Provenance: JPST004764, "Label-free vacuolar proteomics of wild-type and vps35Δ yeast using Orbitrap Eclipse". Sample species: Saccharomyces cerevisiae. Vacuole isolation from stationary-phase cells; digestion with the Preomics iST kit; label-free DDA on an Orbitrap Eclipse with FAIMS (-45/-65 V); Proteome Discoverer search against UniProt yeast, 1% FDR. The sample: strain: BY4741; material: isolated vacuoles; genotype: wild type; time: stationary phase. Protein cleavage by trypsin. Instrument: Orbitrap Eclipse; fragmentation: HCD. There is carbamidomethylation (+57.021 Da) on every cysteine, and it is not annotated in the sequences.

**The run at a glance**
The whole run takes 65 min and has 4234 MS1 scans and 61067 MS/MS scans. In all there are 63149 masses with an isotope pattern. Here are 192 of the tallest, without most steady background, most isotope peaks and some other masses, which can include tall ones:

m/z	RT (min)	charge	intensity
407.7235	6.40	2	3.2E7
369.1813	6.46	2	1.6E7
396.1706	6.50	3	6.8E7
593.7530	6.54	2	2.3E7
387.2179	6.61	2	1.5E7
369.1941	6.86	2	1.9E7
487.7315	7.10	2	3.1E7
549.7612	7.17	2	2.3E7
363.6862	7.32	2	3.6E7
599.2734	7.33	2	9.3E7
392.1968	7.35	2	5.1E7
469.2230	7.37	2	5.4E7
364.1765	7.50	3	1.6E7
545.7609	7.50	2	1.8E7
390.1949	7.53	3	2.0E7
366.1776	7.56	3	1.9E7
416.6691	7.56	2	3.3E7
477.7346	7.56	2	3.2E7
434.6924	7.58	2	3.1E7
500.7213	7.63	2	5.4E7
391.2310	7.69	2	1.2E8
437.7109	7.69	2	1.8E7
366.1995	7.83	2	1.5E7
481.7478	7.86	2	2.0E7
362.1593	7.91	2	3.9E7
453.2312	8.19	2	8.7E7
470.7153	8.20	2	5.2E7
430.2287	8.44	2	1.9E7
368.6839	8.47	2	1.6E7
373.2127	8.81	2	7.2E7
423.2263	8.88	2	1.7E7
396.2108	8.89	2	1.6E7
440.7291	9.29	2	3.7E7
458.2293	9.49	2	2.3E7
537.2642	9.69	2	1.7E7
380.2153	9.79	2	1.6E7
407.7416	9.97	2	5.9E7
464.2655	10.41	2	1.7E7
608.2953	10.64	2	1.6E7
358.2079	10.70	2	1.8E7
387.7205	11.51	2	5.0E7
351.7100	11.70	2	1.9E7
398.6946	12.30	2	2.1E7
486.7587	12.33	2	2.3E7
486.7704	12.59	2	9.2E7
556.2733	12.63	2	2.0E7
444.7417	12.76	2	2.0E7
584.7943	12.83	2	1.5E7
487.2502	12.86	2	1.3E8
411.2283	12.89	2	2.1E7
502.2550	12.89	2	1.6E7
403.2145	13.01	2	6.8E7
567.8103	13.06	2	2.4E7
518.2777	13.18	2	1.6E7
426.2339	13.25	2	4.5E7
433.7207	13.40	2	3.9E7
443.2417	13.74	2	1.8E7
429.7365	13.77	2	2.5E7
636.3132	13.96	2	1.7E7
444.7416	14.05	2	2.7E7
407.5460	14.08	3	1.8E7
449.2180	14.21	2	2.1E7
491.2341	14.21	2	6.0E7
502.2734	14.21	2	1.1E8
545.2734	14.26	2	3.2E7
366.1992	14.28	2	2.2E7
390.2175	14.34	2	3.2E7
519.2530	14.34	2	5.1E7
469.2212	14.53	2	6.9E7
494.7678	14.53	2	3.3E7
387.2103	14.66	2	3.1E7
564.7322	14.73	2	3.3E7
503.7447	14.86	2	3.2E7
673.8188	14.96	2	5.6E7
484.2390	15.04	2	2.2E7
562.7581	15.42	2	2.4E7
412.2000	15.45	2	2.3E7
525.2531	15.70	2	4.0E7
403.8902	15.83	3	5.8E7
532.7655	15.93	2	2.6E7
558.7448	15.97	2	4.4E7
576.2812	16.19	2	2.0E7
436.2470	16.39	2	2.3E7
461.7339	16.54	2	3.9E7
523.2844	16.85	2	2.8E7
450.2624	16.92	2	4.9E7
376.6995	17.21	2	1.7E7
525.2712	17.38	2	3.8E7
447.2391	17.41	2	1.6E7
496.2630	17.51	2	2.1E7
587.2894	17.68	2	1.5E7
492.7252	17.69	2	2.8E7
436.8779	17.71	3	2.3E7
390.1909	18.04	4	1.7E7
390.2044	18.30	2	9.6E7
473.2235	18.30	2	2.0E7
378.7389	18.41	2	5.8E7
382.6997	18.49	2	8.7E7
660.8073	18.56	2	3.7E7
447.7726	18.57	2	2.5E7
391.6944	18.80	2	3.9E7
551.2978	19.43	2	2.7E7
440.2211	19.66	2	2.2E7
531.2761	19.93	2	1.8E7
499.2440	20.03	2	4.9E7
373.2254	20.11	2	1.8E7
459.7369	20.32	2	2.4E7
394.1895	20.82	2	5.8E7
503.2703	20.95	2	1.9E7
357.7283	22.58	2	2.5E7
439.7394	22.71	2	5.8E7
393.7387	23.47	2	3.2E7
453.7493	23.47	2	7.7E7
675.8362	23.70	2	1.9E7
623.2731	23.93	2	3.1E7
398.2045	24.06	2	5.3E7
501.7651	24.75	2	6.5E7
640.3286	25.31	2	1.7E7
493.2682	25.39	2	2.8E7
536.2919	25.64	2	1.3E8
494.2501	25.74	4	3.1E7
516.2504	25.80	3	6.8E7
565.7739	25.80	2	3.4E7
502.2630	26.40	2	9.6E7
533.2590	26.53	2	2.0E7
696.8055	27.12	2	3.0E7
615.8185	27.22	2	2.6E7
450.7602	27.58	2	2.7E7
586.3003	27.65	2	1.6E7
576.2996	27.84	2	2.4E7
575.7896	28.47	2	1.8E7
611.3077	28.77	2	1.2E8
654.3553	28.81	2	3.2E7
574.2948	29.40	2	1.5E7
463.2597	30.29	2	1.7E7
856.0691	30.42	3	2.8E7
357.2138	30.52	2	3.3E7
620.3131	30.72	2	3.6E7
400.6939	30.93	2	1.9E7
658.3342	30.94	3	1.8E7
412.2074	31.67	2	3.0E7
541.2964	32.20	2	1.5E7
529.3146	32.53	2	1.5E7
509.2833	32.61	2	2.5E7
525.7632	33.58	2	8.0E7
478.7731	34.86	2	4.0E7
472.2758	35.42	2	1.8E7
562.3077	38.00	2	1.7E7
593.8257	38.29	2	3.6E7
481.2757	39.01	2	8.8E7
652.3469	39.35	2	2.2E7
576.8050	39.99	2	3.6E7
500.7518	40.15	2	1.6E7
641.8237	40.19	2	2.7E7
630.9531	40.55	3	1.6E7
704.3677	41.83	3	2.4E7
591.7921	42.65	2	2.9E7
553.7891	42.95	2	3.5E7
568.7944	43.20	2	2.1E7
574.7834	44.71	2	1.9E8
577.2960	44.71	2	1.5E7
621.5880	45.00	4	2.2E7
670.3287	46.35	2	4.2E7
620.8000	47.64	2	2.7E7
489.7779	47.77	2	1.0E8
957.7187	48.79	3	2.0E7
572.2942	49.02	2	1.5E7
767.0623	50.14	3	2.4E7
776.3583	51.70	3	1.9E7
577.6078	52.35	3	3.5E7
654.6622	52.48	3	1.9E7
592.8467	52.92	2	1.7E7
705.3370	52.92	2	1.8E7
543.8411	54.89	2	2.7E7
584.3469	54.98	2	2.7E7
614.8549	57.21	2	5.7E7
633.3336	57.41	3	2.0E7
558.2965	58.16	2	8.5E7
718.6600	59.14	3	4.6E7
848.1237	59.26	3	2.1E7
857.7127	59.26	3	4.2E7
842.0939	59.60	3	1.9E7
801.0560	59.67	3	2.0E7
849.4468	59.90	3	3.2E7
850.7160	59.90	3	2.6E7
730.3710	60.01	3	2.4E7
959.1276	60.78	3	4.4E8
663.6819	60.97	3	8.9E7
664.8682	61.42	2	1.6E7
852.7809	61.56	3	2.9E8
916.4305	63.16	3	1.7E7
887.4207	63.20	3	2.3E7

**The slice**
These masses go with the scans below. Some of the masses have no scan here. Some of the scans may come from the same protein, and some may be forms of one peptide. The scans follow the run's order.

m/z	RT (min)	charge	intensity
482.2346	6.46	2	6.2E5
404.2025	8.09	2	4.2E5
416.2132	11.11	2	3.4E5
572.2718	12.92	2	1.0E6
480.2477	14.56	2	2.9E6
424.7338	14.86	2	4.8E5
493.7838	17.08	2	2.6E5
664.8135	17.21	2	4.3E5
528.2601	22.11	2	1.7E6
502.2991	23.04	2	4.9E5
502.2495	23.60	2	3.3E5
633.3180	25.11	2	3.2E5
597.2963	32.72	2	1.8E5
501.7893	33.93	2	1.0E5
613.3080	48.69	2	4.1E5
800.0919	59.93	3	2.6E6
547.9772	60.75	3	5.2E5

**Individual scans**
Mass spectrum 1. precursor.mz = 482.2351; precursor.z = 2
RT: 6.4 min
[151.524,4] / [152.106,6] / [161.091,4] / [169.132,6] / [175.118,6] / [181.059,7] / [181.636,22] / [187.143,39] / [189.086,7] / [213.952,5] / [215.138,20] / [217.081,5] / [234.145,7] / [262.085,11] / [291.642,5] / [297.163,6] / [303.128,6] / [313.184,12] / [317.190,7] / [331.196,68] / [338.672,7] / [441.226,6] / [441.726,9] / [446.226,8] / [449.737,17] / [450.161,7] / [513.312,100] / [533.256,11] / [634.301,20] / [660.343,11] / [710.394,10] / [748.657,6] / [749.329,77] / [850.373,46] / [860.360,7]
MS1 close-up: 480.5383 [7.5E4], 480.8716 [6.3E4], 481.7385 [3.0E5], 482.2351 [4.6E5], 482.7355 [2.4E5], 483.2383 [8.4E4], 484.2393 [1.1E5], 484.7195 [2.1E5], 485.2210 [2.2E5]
Match: LTDTSDPSK (confident)
Ion assignments:
int TS-CO	161.09
a2	187.14
int TS	189.09
b2	215.14
int TD	217.08
y2	234.15
y3-H2O	313.18
y3	331.20
y4	446.23
y5	533.26
y6	634.30
y7	749.33
y8	850.37

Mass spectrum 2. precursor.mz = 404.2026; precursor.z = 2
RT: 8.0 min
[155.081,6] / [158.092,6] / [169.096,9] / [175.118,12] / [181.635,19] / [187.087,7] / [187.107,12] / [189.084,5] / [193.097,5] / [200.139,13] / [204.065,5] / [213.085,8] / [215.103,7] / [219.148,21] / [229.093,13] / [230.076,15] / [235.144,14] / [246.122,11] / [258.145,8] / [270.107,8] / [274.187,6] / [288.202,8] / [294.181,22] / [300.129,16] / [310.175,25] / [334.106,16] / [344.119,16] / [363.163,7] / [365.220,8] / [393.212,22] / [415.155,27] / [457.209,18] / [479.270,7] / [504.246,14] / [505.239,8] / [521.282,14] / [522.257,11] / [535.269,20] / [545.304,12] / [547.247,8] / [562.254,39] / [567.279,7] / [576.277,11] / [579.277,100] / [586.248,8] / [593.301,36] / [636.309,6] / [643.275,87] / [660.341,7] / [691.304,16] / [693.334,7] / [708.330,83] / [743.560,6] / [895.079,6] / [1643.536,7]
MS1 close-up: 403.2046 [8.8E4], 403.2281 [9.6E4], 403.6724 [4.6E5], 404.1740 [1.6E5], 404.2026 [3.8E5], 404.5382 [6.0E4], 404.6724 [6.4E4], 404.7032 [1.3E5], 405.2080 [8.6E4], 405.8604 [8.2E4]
Match: VDNNAFK (probable)
Ion assignments:
a2	187.11
b2	215.10
y2	294.18
int NNA	300.13
int DNN	344.12
y3	365.22
int DNNA	415.16
y4	479.27
y5-NH3	576.28
y5	593.30
b6-H2O	643.28
y6-NH3	691.30
y6	708.33

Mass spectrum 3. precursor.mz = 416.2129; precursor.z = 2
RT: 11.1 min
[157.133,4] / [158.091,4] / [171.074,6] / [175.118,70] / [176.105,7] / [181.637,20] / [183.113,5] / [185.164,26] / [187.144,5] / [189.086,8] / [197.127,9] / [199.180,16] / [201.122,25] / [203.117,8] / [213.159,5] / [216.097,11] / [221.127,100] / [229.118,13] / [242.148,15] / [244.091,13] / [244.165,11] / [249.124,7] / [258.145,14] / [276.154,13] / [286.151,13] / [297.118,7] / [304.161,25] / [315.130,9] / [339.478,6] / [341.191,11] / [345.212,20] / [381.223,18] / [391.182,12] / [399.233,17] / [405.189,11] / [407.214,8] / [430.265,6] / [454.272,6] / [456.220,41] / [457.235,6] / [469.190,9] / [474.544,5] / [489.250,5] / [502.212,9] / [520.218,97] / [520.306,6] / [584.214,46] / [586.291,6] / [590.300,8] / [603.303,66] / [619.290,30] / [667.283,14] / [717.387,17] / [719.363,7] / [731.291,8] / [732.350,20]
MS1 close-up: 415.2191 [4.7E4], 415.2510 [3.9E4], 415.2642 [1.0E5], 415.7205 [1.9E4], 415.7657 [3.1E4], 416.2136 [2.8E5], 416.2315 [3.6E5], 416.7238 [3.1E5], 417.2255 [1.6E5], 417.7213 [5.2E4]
Match: VEALDER (possible) or VELDAER (unlikely)
Ion assignments under the best match:
y1-NH3	158.09
y1	175.12
a2	201.12
b2	229.12
y2-H2O	286.15
y2	304.16
y5	603.30
y6	732.35

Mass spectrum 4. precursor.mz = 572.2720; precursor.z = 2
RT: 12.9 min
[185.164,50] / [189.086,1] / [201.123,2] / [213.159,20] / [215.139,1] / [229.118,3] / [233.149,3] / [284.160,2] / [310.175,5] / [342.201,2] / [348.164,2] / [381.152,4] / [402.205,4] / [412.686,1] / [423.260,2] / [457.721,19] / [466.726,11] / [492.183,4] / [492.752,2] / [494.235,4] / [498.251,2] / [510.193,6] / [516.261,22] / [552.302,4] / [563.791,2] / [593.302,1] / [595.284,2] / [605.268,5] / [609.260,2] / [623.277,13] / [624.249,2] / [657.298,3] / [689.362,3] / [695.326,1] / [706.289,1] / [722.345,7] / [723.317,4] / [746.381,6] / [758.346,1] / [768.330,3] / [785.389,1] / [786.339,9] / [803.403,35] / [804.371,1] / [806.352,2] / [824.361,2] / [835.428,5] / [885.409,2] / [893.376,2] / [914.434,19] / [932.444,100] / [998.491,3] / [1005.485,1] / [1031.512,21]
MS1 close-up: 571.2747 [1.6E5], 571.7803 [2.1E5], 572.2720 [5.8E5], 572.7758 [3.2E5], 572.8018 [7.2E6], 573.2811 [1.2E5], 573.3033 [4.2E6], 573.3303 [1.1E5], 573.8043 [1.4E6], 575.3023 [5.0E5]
Match: NSHNNGVTSTL (likely)
Ion assignments:
y2-H2O	215.14
y2	233.15
b8^2	412.69
b6	624.25
a7	695.33
b7-NH3	706.29
b7	723.32
b8-H2O	806.35
b8	824.36

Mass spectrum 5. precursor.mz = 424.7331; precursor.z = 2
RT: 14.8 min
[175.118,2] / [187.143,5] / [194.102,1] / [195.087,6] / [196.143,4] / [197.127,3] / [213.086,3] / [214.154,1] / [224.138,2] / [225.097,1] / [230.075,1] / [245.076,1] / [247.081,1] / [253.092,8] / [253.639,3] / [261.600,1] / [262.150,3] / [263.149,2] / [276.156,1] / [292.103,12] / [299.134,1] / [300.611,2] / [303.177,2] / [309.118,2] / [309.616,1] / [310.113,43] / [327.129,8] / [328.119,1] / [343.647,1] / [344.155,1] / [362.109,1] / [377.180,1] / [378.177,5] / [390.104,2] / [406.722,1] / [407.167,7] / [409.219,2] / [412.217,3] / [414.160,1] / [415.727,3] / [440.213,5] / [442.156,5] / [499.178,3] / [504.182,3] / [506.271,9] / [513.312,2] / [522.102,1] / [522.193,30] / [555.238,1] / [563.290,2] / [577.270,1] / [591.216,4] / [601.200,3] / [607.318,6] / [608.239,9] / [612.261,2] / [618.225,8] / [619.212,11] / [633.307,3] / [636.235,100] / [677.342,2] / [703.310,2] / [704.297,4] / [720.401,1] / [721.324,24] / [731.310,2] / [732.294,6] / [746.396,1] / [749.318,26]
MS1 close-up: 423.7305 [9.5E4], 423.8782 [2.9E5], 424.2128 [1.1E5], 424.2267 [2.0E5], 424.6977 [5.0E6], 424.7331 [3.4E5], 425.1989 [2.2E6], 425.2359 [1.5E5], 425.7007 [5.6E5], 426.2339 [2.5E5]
Match: QLTPAYR (likely)
Ion assignments:
y1	175.12
a2	214.15
b2-H2O	224.14
y4^2	253.64
y3	409.22
precursor-H2O^2	415.73
y4	506.27
y5	607.32
y6	720.40

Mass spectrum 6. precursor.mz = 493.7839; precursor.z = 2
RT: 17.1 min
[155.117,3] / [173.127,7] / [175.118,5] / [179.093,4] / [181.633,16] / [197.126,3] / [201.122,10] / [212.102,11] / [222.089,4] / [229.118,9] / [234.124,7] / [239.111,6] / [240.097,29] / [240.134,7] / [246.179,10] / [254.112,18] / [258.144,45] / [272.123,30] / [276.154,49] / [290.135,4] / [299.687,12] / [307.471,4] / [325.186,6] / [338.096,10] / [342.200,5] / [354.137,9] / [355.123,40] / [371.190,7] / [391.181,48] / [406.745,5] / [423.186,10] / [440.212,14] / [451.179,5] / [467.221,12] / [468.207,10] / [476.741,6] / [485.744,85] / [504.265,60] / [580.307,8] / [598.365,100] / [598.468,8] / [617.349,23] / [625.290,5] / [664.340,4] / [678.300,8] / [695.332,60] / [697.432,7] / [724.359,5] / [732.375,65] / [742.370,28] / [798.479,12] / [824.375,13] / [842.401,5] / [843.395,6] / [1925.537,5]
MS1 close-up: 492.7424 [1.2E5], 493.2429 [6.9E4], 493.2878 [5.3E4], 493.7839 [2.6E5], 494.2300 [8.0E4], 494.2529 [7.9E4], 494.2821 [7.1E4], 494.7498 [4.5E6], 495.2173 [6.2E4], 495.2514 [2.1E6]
Match: STTVPVVQR (probable)
Ion assignments:
y1	175.12
b3-H2O	272.12
b3	290.14
y5^2	299.69
b4-H2O	371.19
y5	598.37
y6	697.43
y7	798.48

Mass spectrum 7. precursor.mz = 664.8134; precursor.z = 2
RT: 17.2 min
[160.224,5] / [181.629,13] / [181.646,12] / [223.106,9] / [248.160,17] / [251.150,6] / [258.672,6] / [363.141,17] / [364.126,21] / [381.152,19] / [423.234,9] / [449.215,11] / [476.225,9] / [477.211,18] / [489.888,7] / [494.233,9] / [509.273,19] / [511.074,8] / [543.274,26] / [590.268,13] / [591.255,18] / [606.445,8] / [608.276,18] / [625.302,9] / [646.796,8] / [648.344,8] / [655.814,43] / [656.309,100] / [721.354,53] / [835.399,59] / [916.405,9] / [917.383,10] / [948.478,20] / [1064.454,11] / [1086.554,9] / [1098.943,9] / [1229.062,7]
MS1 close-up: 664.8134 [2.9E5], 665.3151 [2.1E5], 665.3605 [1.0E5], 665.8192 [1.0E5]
Match: QDHINPDNFTK (confident)
Ion assignments:
y2	248.16
int HI	251.15
b3-H2O	363.14
b3-NH3	364.13
b3	381.15
b4-H2O	476.23
b4-NH3	477.21
b4	494.23
y4	509.27
y9^2	543.27
b5-H2O	590.27
b5-NH3	591.26
b5	608.28
precursor-H2O^2	655.81
precursor-NH3^2	656.31
y6	721.35
y7	835.40
b8-H2O	916.41
b8-NH3	917.38
y8	948.48
b9-NH3	1064.45

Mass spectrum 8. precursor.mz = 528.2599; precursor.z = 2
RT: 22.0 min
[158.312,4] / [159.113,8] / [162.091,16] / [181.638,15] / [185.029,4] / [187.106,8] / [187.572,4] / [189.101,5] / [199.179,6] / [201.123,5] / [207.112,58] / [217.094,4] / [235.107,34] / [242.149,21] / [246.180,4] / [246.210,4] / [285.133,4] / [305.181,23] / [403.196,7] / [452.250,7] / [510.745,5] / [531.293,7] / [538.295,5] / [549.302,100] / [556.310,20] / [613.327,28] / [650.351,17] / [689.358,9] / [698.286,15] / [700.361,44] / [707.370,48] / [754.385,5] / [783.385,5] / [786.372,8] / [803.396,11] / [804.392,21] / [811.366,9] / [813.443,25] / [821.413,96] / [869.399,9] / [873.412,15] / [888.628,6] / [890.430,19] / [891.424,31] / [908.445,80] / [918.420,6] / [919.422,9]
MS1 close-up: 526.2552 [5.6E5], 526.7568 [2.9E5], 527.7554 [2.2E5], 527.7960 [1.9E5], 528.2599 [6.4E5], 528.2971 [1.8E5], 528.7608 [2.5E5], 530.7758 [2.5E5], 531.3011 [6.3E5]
Match: FSNGTPFGTK (confident)
Ion assignments:
a2	207.11
b2-H2O	217.09
b2	235.11
y3	305.18
int GTPF	403.20
y4	452.25
y5-H2O	531.29
y5	549.30
y6	650.35
y7-H2O	689.36
y7	707.37
y8-H2O	803.40
y8-NH3	804.39
y8	821.41
y9-H2O	890.43
y9-NH3	891.42
y9	908.45

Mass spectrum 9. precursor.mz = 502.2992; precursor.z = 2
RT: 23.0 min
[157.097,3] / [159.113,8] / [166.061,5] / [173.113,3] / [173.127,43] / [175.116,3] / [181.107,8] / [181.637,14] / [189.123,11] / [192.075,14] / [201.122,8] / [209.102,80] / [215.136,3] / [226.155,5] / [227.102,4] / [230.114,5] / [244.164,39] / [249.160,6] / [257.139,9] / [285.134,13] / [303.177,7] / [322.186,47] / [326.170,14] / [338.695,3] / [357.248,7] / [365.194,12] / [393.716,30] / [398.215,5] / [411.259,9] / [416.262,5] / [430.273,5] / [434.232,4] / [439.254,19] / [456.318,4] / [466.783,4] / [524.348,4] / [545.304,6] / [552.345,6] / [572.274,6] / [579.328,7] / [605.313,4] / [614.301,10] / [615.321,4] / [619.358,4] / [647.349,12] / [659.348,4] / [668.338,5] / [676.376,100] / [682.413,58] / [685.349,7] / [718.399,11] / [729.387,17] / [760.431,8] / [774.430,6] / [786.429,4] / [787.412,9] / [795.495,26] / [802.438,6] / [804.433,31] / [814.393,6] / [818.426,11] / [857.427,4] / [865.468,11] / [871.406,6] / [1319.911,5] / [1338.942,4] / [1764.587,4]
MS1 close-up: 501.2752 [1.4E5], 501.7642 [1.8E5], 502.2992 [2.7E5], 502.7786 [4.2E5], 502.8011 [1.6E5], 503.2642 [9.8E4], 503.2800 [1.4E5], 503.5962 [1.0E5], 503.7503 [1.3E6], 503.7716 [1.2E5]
Match: AHIPEVLPK (confident)
Ion assignments:
a2	181.11
b2	209.10
y2-H2O	226.16
y2	244.16
b3	322.19
int PEV	326.17
y3	357.25
int IPEV	439.25
y4	456.32
y8^2	466.78
a6	619.36
b6	647.35
y6	682.41
b7	760.43
y7	795.50

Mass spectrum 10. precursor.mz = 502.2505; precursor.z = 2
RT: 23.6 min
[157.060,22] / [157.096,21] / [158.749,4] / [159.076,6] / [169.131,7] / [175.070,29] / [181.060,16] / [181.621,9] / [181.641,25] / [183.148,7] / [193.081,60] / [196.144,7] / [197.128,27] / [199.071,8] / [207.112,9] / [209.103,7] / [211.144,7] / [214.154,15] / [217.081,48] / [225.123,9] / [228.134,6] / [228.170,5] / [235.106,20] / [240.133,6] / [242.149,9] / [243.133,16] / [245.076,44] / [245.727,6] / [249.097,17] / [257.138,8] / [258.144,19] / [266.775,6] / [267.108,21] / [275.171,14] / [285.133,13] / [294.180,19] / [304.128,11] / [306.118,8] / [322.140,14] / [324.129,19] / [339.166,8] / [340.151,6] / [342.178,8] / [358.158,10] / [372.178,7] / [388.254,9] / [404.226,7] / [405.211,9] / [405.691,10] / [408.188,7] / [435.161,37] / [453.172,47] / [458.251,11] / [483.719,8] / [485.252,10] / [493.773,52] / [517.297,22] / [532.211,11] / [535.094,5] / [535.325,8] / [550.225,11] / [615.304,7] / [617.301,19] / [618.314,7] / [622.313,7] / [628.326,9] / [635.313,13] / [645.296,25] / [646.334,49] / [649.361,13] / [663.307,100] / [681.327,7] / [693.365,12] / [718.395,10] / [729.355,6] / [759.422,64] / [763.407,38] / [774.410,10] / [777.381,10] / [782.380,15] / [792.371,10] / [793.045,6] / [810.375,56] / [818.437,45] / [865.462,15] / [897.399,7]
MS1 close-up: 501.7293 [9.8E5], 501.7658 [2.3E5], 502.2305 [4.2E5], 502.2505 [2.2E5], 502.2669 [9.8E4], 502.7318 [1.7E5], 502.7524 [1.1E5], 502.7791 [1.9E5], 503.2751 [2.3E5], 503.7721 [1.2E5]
Match: DELEELQK (confident)
Ion assignments:
a2	217.08
b2	245.08
y2-NH3	258.14
y2	275.17
b3-H2O	340.15
b3	358.16
y3	388.25
y4	517.30
y5-H2O	628.33
y5	646.33
y6	759.42

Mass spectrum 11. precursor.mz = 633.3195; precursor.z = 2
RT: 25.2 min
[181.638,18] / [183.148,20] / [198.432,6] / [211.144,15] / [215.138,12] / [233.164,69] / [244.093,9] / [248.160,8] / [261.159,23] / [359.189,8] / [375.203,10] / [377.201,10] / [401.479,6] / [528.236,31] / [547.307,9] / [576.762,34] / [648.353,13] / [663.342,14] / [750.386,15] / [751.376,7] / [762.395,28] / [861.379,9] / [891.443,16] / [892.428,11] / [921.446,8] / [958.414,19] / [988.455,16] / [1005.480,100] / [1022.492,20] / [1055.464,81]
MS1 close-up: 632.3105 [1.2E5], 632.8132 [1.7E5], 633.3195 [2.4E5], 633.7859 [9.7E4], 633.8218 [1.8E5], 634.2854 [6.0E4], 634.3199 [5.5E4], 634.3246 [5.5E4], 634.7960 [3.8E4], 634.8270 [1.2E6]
Match: FLNENTGIETK (confident)
Ion assignments:
a2	233.16
int NE	244.09
y2	248.16
b2	261.16
y3-H2O	359.19
b3	375.20
y3	377.20
y5	547.31
y6	648.35
y7	762.40
y8	891.44
y9-NH3	988.46
y9	1005.48

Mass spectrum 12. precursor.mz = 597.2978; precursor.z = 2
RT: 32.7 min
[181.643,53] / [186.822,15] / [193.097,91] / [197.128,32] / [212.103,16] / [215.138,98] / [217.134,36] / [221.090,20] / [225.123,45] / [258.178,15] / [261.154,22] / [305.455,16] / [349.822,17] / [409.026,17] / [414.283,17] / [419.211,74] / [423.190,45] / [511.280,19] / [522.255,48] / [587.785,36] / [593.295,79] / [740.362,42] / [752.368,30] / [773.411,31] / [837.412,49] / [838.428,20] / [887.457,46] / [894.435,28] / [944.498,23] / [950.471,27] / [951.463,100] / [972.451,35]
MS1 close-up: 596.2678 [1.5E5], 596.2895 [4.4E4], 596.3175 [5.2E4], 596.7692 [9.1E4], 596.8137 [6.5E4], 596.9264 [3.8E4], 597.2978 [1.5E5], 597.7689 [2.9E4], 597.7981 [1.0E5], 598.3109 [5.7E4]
Match: ELGGPFAVM(ox)EK (confident)
Ion assignments:
int GGP	212.10
a2	215.14
b2-H2O	225.12
y7^2	419.21
y3	423.19
y4	522.26
y5	593.30
y6	740.36
y7-CH4SO	773.41
y7	837.41
y9-CH4SO	887.46
y8	894.44
y9	951.46

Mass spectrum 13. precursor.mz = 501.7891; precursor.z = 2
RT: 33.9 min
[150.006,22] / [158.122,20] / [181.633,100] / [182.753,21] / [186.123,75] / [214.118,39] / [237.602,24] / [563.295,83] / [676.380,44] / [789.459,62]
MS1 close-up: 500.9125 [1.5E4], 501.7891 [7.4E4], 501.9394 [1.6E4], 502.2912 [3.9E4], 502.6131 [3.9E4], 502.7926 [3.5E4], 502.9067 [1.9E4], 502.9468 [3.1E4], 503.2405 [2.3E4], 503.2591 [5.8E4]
Match: NVLLPAYGR (probable)
Ion assignments:
a2	186.12
b2	214.12
y5	563.30
y6	676.38
y7	789.46

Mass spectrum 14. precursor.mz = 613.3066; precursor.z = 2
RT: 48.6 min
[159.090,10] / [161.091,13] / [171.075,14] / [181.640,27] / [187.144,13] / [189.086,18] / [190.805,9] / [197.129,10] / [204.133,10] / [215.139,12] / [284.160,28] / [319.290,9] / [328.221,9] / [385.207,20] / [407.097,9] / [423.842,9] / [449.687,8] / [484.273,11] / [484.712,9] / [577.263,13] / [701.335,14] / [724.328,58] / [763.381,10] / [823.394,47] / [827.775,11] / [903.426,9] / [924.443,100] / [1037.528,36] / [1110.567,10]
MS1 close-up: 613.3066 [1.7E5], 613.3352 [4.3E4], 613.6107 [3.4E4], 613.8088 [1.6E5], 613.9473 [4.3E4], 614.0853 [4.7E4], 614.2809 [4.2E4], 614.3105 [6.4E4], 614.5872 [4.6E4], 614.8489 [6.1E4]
Match: STITVFDWEK (confident)
Ion assignments:
imm W	159.09
a2	161.09
b2-H2O	171.08
int TI-CO	187.14
b2	189.09
int TI-H2O	197.13
int TI	215.14
b3-H2O	284.16
b4-H2O	385.21
b5-H2O	484.27
y4	577.26
y5	724.33
y6	823.39
y7	924.44
y8	1037.53

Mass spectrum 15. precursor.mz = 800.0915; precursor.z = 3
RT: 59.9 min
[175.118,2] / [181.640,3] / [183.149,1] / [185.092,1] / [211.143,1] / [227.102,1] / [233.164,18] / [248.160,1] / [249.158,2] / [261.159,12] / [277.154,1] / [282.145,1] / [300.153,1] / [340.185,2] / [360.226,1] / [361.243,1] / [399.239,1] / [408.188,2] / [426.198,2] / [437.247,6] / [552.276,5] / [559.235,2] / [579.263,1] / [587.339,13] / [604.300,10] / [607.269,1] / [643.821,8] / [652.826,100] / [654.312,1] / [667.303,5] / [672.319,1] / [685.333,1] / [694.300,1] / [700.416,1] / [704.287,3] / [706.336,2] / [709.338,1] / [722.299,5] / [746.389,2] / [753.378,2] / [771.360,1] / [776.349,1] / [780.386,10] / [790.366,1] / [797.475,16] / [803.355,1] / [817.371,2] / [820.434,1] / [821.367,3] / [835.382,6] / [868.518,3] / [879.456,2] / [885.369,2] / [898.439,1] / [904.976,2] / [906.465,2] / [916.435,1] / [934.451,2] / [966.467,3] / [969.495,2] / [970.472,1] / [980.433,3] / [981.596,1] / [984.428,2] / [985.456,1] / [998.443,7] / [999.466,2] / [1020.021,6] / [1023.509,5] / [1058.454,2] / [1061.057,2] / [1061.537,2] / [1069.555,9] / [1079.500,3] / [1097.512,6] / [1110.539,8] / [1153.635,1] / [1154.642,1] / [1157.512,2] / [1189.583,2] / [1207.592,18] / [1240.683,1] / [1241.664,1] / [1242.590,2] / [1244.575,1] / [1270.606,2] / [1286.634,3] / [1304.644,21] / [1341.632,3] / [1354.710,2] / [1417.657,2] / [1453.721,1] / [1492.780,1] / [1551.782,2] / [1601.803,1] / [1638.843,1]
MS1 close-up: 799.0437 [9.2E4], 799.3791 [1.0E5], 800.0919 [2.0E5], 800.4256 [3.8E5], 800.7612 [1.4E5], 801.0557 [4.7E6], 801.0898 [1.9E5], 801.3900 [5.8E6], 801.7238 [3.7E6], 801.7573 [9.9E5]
Match: FIVTEGIFHNSGDLAPLPELTK (confident)
Ion assignments:
a2	233.16
y2	248.16
b2	261.16
int EGI-H2O	282.15
int EGI	300.15
int LPE	340.19
b3	360.23
y3	361.24
y7^2	399.24
y5	587.34
y6	700.42
b13^2	709.34
y14^2	746.39
y7	797.48
y8	868.52
y17^2	904.98
b17^2	906.47
y18^2	969.50
y9	981.60
y19^2	1020.02
y20-NH3^2	1061.06
y20^2	1069.56
y11	1153.64
y11 isotope	1154.64
y12	1240.68
y13	1354.71
b13	1417.66
b15	1601.80
y15	1638.84
Another precursor seems to contribute: YLDGSGELYVPPSGSVIDDYVR/3 at m/z 801.06, with y1 175.12, b2 277.15, y3 437.25, y4 552.28, y5 667.30, b7 722.30, y6 780.39, b8 835.38, y7 879.46, b9 998.44, y9 1023.51, b10 1097.51, y10 1110.54, y11 1207.59, y12 1304.64

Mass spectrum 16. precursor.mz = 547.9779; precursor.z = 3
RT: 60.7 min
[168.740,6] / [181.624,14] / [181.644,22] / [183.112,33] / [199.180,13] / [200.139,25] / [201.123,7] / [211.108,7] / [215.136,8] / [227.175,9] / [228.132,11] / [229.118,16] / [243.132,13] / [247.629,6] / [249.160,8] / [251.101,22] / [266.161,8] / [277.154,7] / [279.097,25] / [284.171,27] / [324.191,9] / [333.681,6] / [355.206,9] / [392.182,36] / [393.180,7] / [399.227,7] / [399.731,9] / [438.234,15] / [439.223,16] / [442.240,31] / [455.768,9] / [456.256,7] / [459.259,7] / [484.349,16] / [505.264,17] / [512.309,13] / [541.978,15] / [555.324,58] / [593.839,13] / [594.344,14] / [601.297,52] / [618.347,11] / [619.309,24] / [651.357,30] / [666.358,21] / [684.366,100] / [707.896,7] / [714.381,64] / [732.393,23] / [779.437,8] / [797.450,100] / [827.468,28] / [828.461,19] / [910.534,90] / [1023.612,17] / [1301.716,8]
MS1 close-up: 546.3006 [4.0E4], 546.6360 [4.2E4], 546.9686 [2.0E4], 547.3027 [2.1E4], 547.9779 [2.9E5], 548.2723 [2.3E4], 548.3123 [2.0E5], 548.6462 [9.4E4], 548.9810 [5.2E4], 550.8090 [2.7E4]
Match: QVIDYILLELSAHK (confident)
Ion assignments:
int LS-H2O	183.11
int IL-CO	199.18
a2	200.14
int LS	201.12
b2-NH3	211.11
int LE-CO	215.14
int IL	227.18
b2	228.13
int ID	229.12
int LE	243.13
int YI-CO	249.16
int DY-CO	251.10
y2-H2O	266.16
int YI	277.15
int DY	279.10
y2	284.17
b3-NH3	324.19
y6-H2O^2	333.68
y3	355.21
int IDY	392.18
y7^2	399.23
b4-H2O	438.23
b4-NH3	439.22
y4	442.24
y8^2	455.77
int IDYI	505.26
y9^2	512.31
precursor-H2O^3	541.98
y5	555.32
y10^2	593.84
y10^2 isotope	594.34
b5-H2O	601.30
b5	619.31
y11^2	651.36
y6-H2O	666.36
y6	684.37
y12^2	707.90
b6-H2O	714.38
b6	732.39
y7-H2O	779.44
y7	797.45
b7-H2O	827.47
b7-NH3	828.46
y8	910.53
y9	1023.61
y11	1301.72

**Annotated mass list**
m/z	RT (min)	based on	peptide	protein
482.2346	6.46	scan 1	LTDTSDPSK	YGL108C
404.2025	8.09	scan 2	VDNNAFK	KOG1
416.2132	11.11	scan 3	VEALDER (only a guess)	ADE13, if the peptide is right
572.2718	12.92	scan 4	NSHNNGVTSTL (uncertain)	KOG1, if the peptide is right
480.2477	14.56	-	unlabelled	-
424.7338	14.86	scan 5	QLTPAYR (uncertain)	LCB1, if the peptide is right
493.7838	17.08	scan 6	STTVPVVQR	YGL108C
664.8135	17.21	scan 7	QDHINPDNFTK	SRP101
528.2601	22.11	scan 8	FSNGTPFGTK	KOG1
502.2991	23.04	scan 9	AHIPEVLPK	LCB1
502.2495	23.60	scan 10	DELEELQK	HXT5
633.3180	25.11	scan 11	FLNENTGIETK	EMP24
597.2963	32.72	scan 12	ELGGPFAVM(ox)EK	KOG1
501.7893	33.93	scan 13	NVLLPAYGR	EMP24
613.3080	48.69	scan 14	STITVFDWEK	KOG1
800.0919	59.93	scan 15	FIVTEGIFHNSGDLAPLPELTK	LCB1
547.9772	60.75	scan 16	QVIDYILLELSAHK	KOG1

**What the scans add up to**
- Scans 1 and 6: 2 peptides of Uncharacterized protein YGL108C (YGL108C, P53139). These scans cover residues 54-62 and 68-76 of its 140 residues.
- Scans 2, 8, 12, 14 and 16: 5 peptides of Target of rapamycin complex 1 subunit KOG1 (KOG1, P38873). These scans cover residues 988-1012, 1050-1056, 1231-1240 and 1247-1256 of its 1557 residues. Scan 4 may belong here too.
- Scans 9 and 15: 2 peptides of Serine palmitoyltransferase 1 (LCB1, P25045). These scans cover residues 2-10 and 287-308 of its 558 residues. Scan 5 may belong here too.
- Scans 11 and 13: 2 peptides of Endosomal protein P24B (EMP24, P32803). These scans cover residues 22-30 and 100-110 of its 203 residues.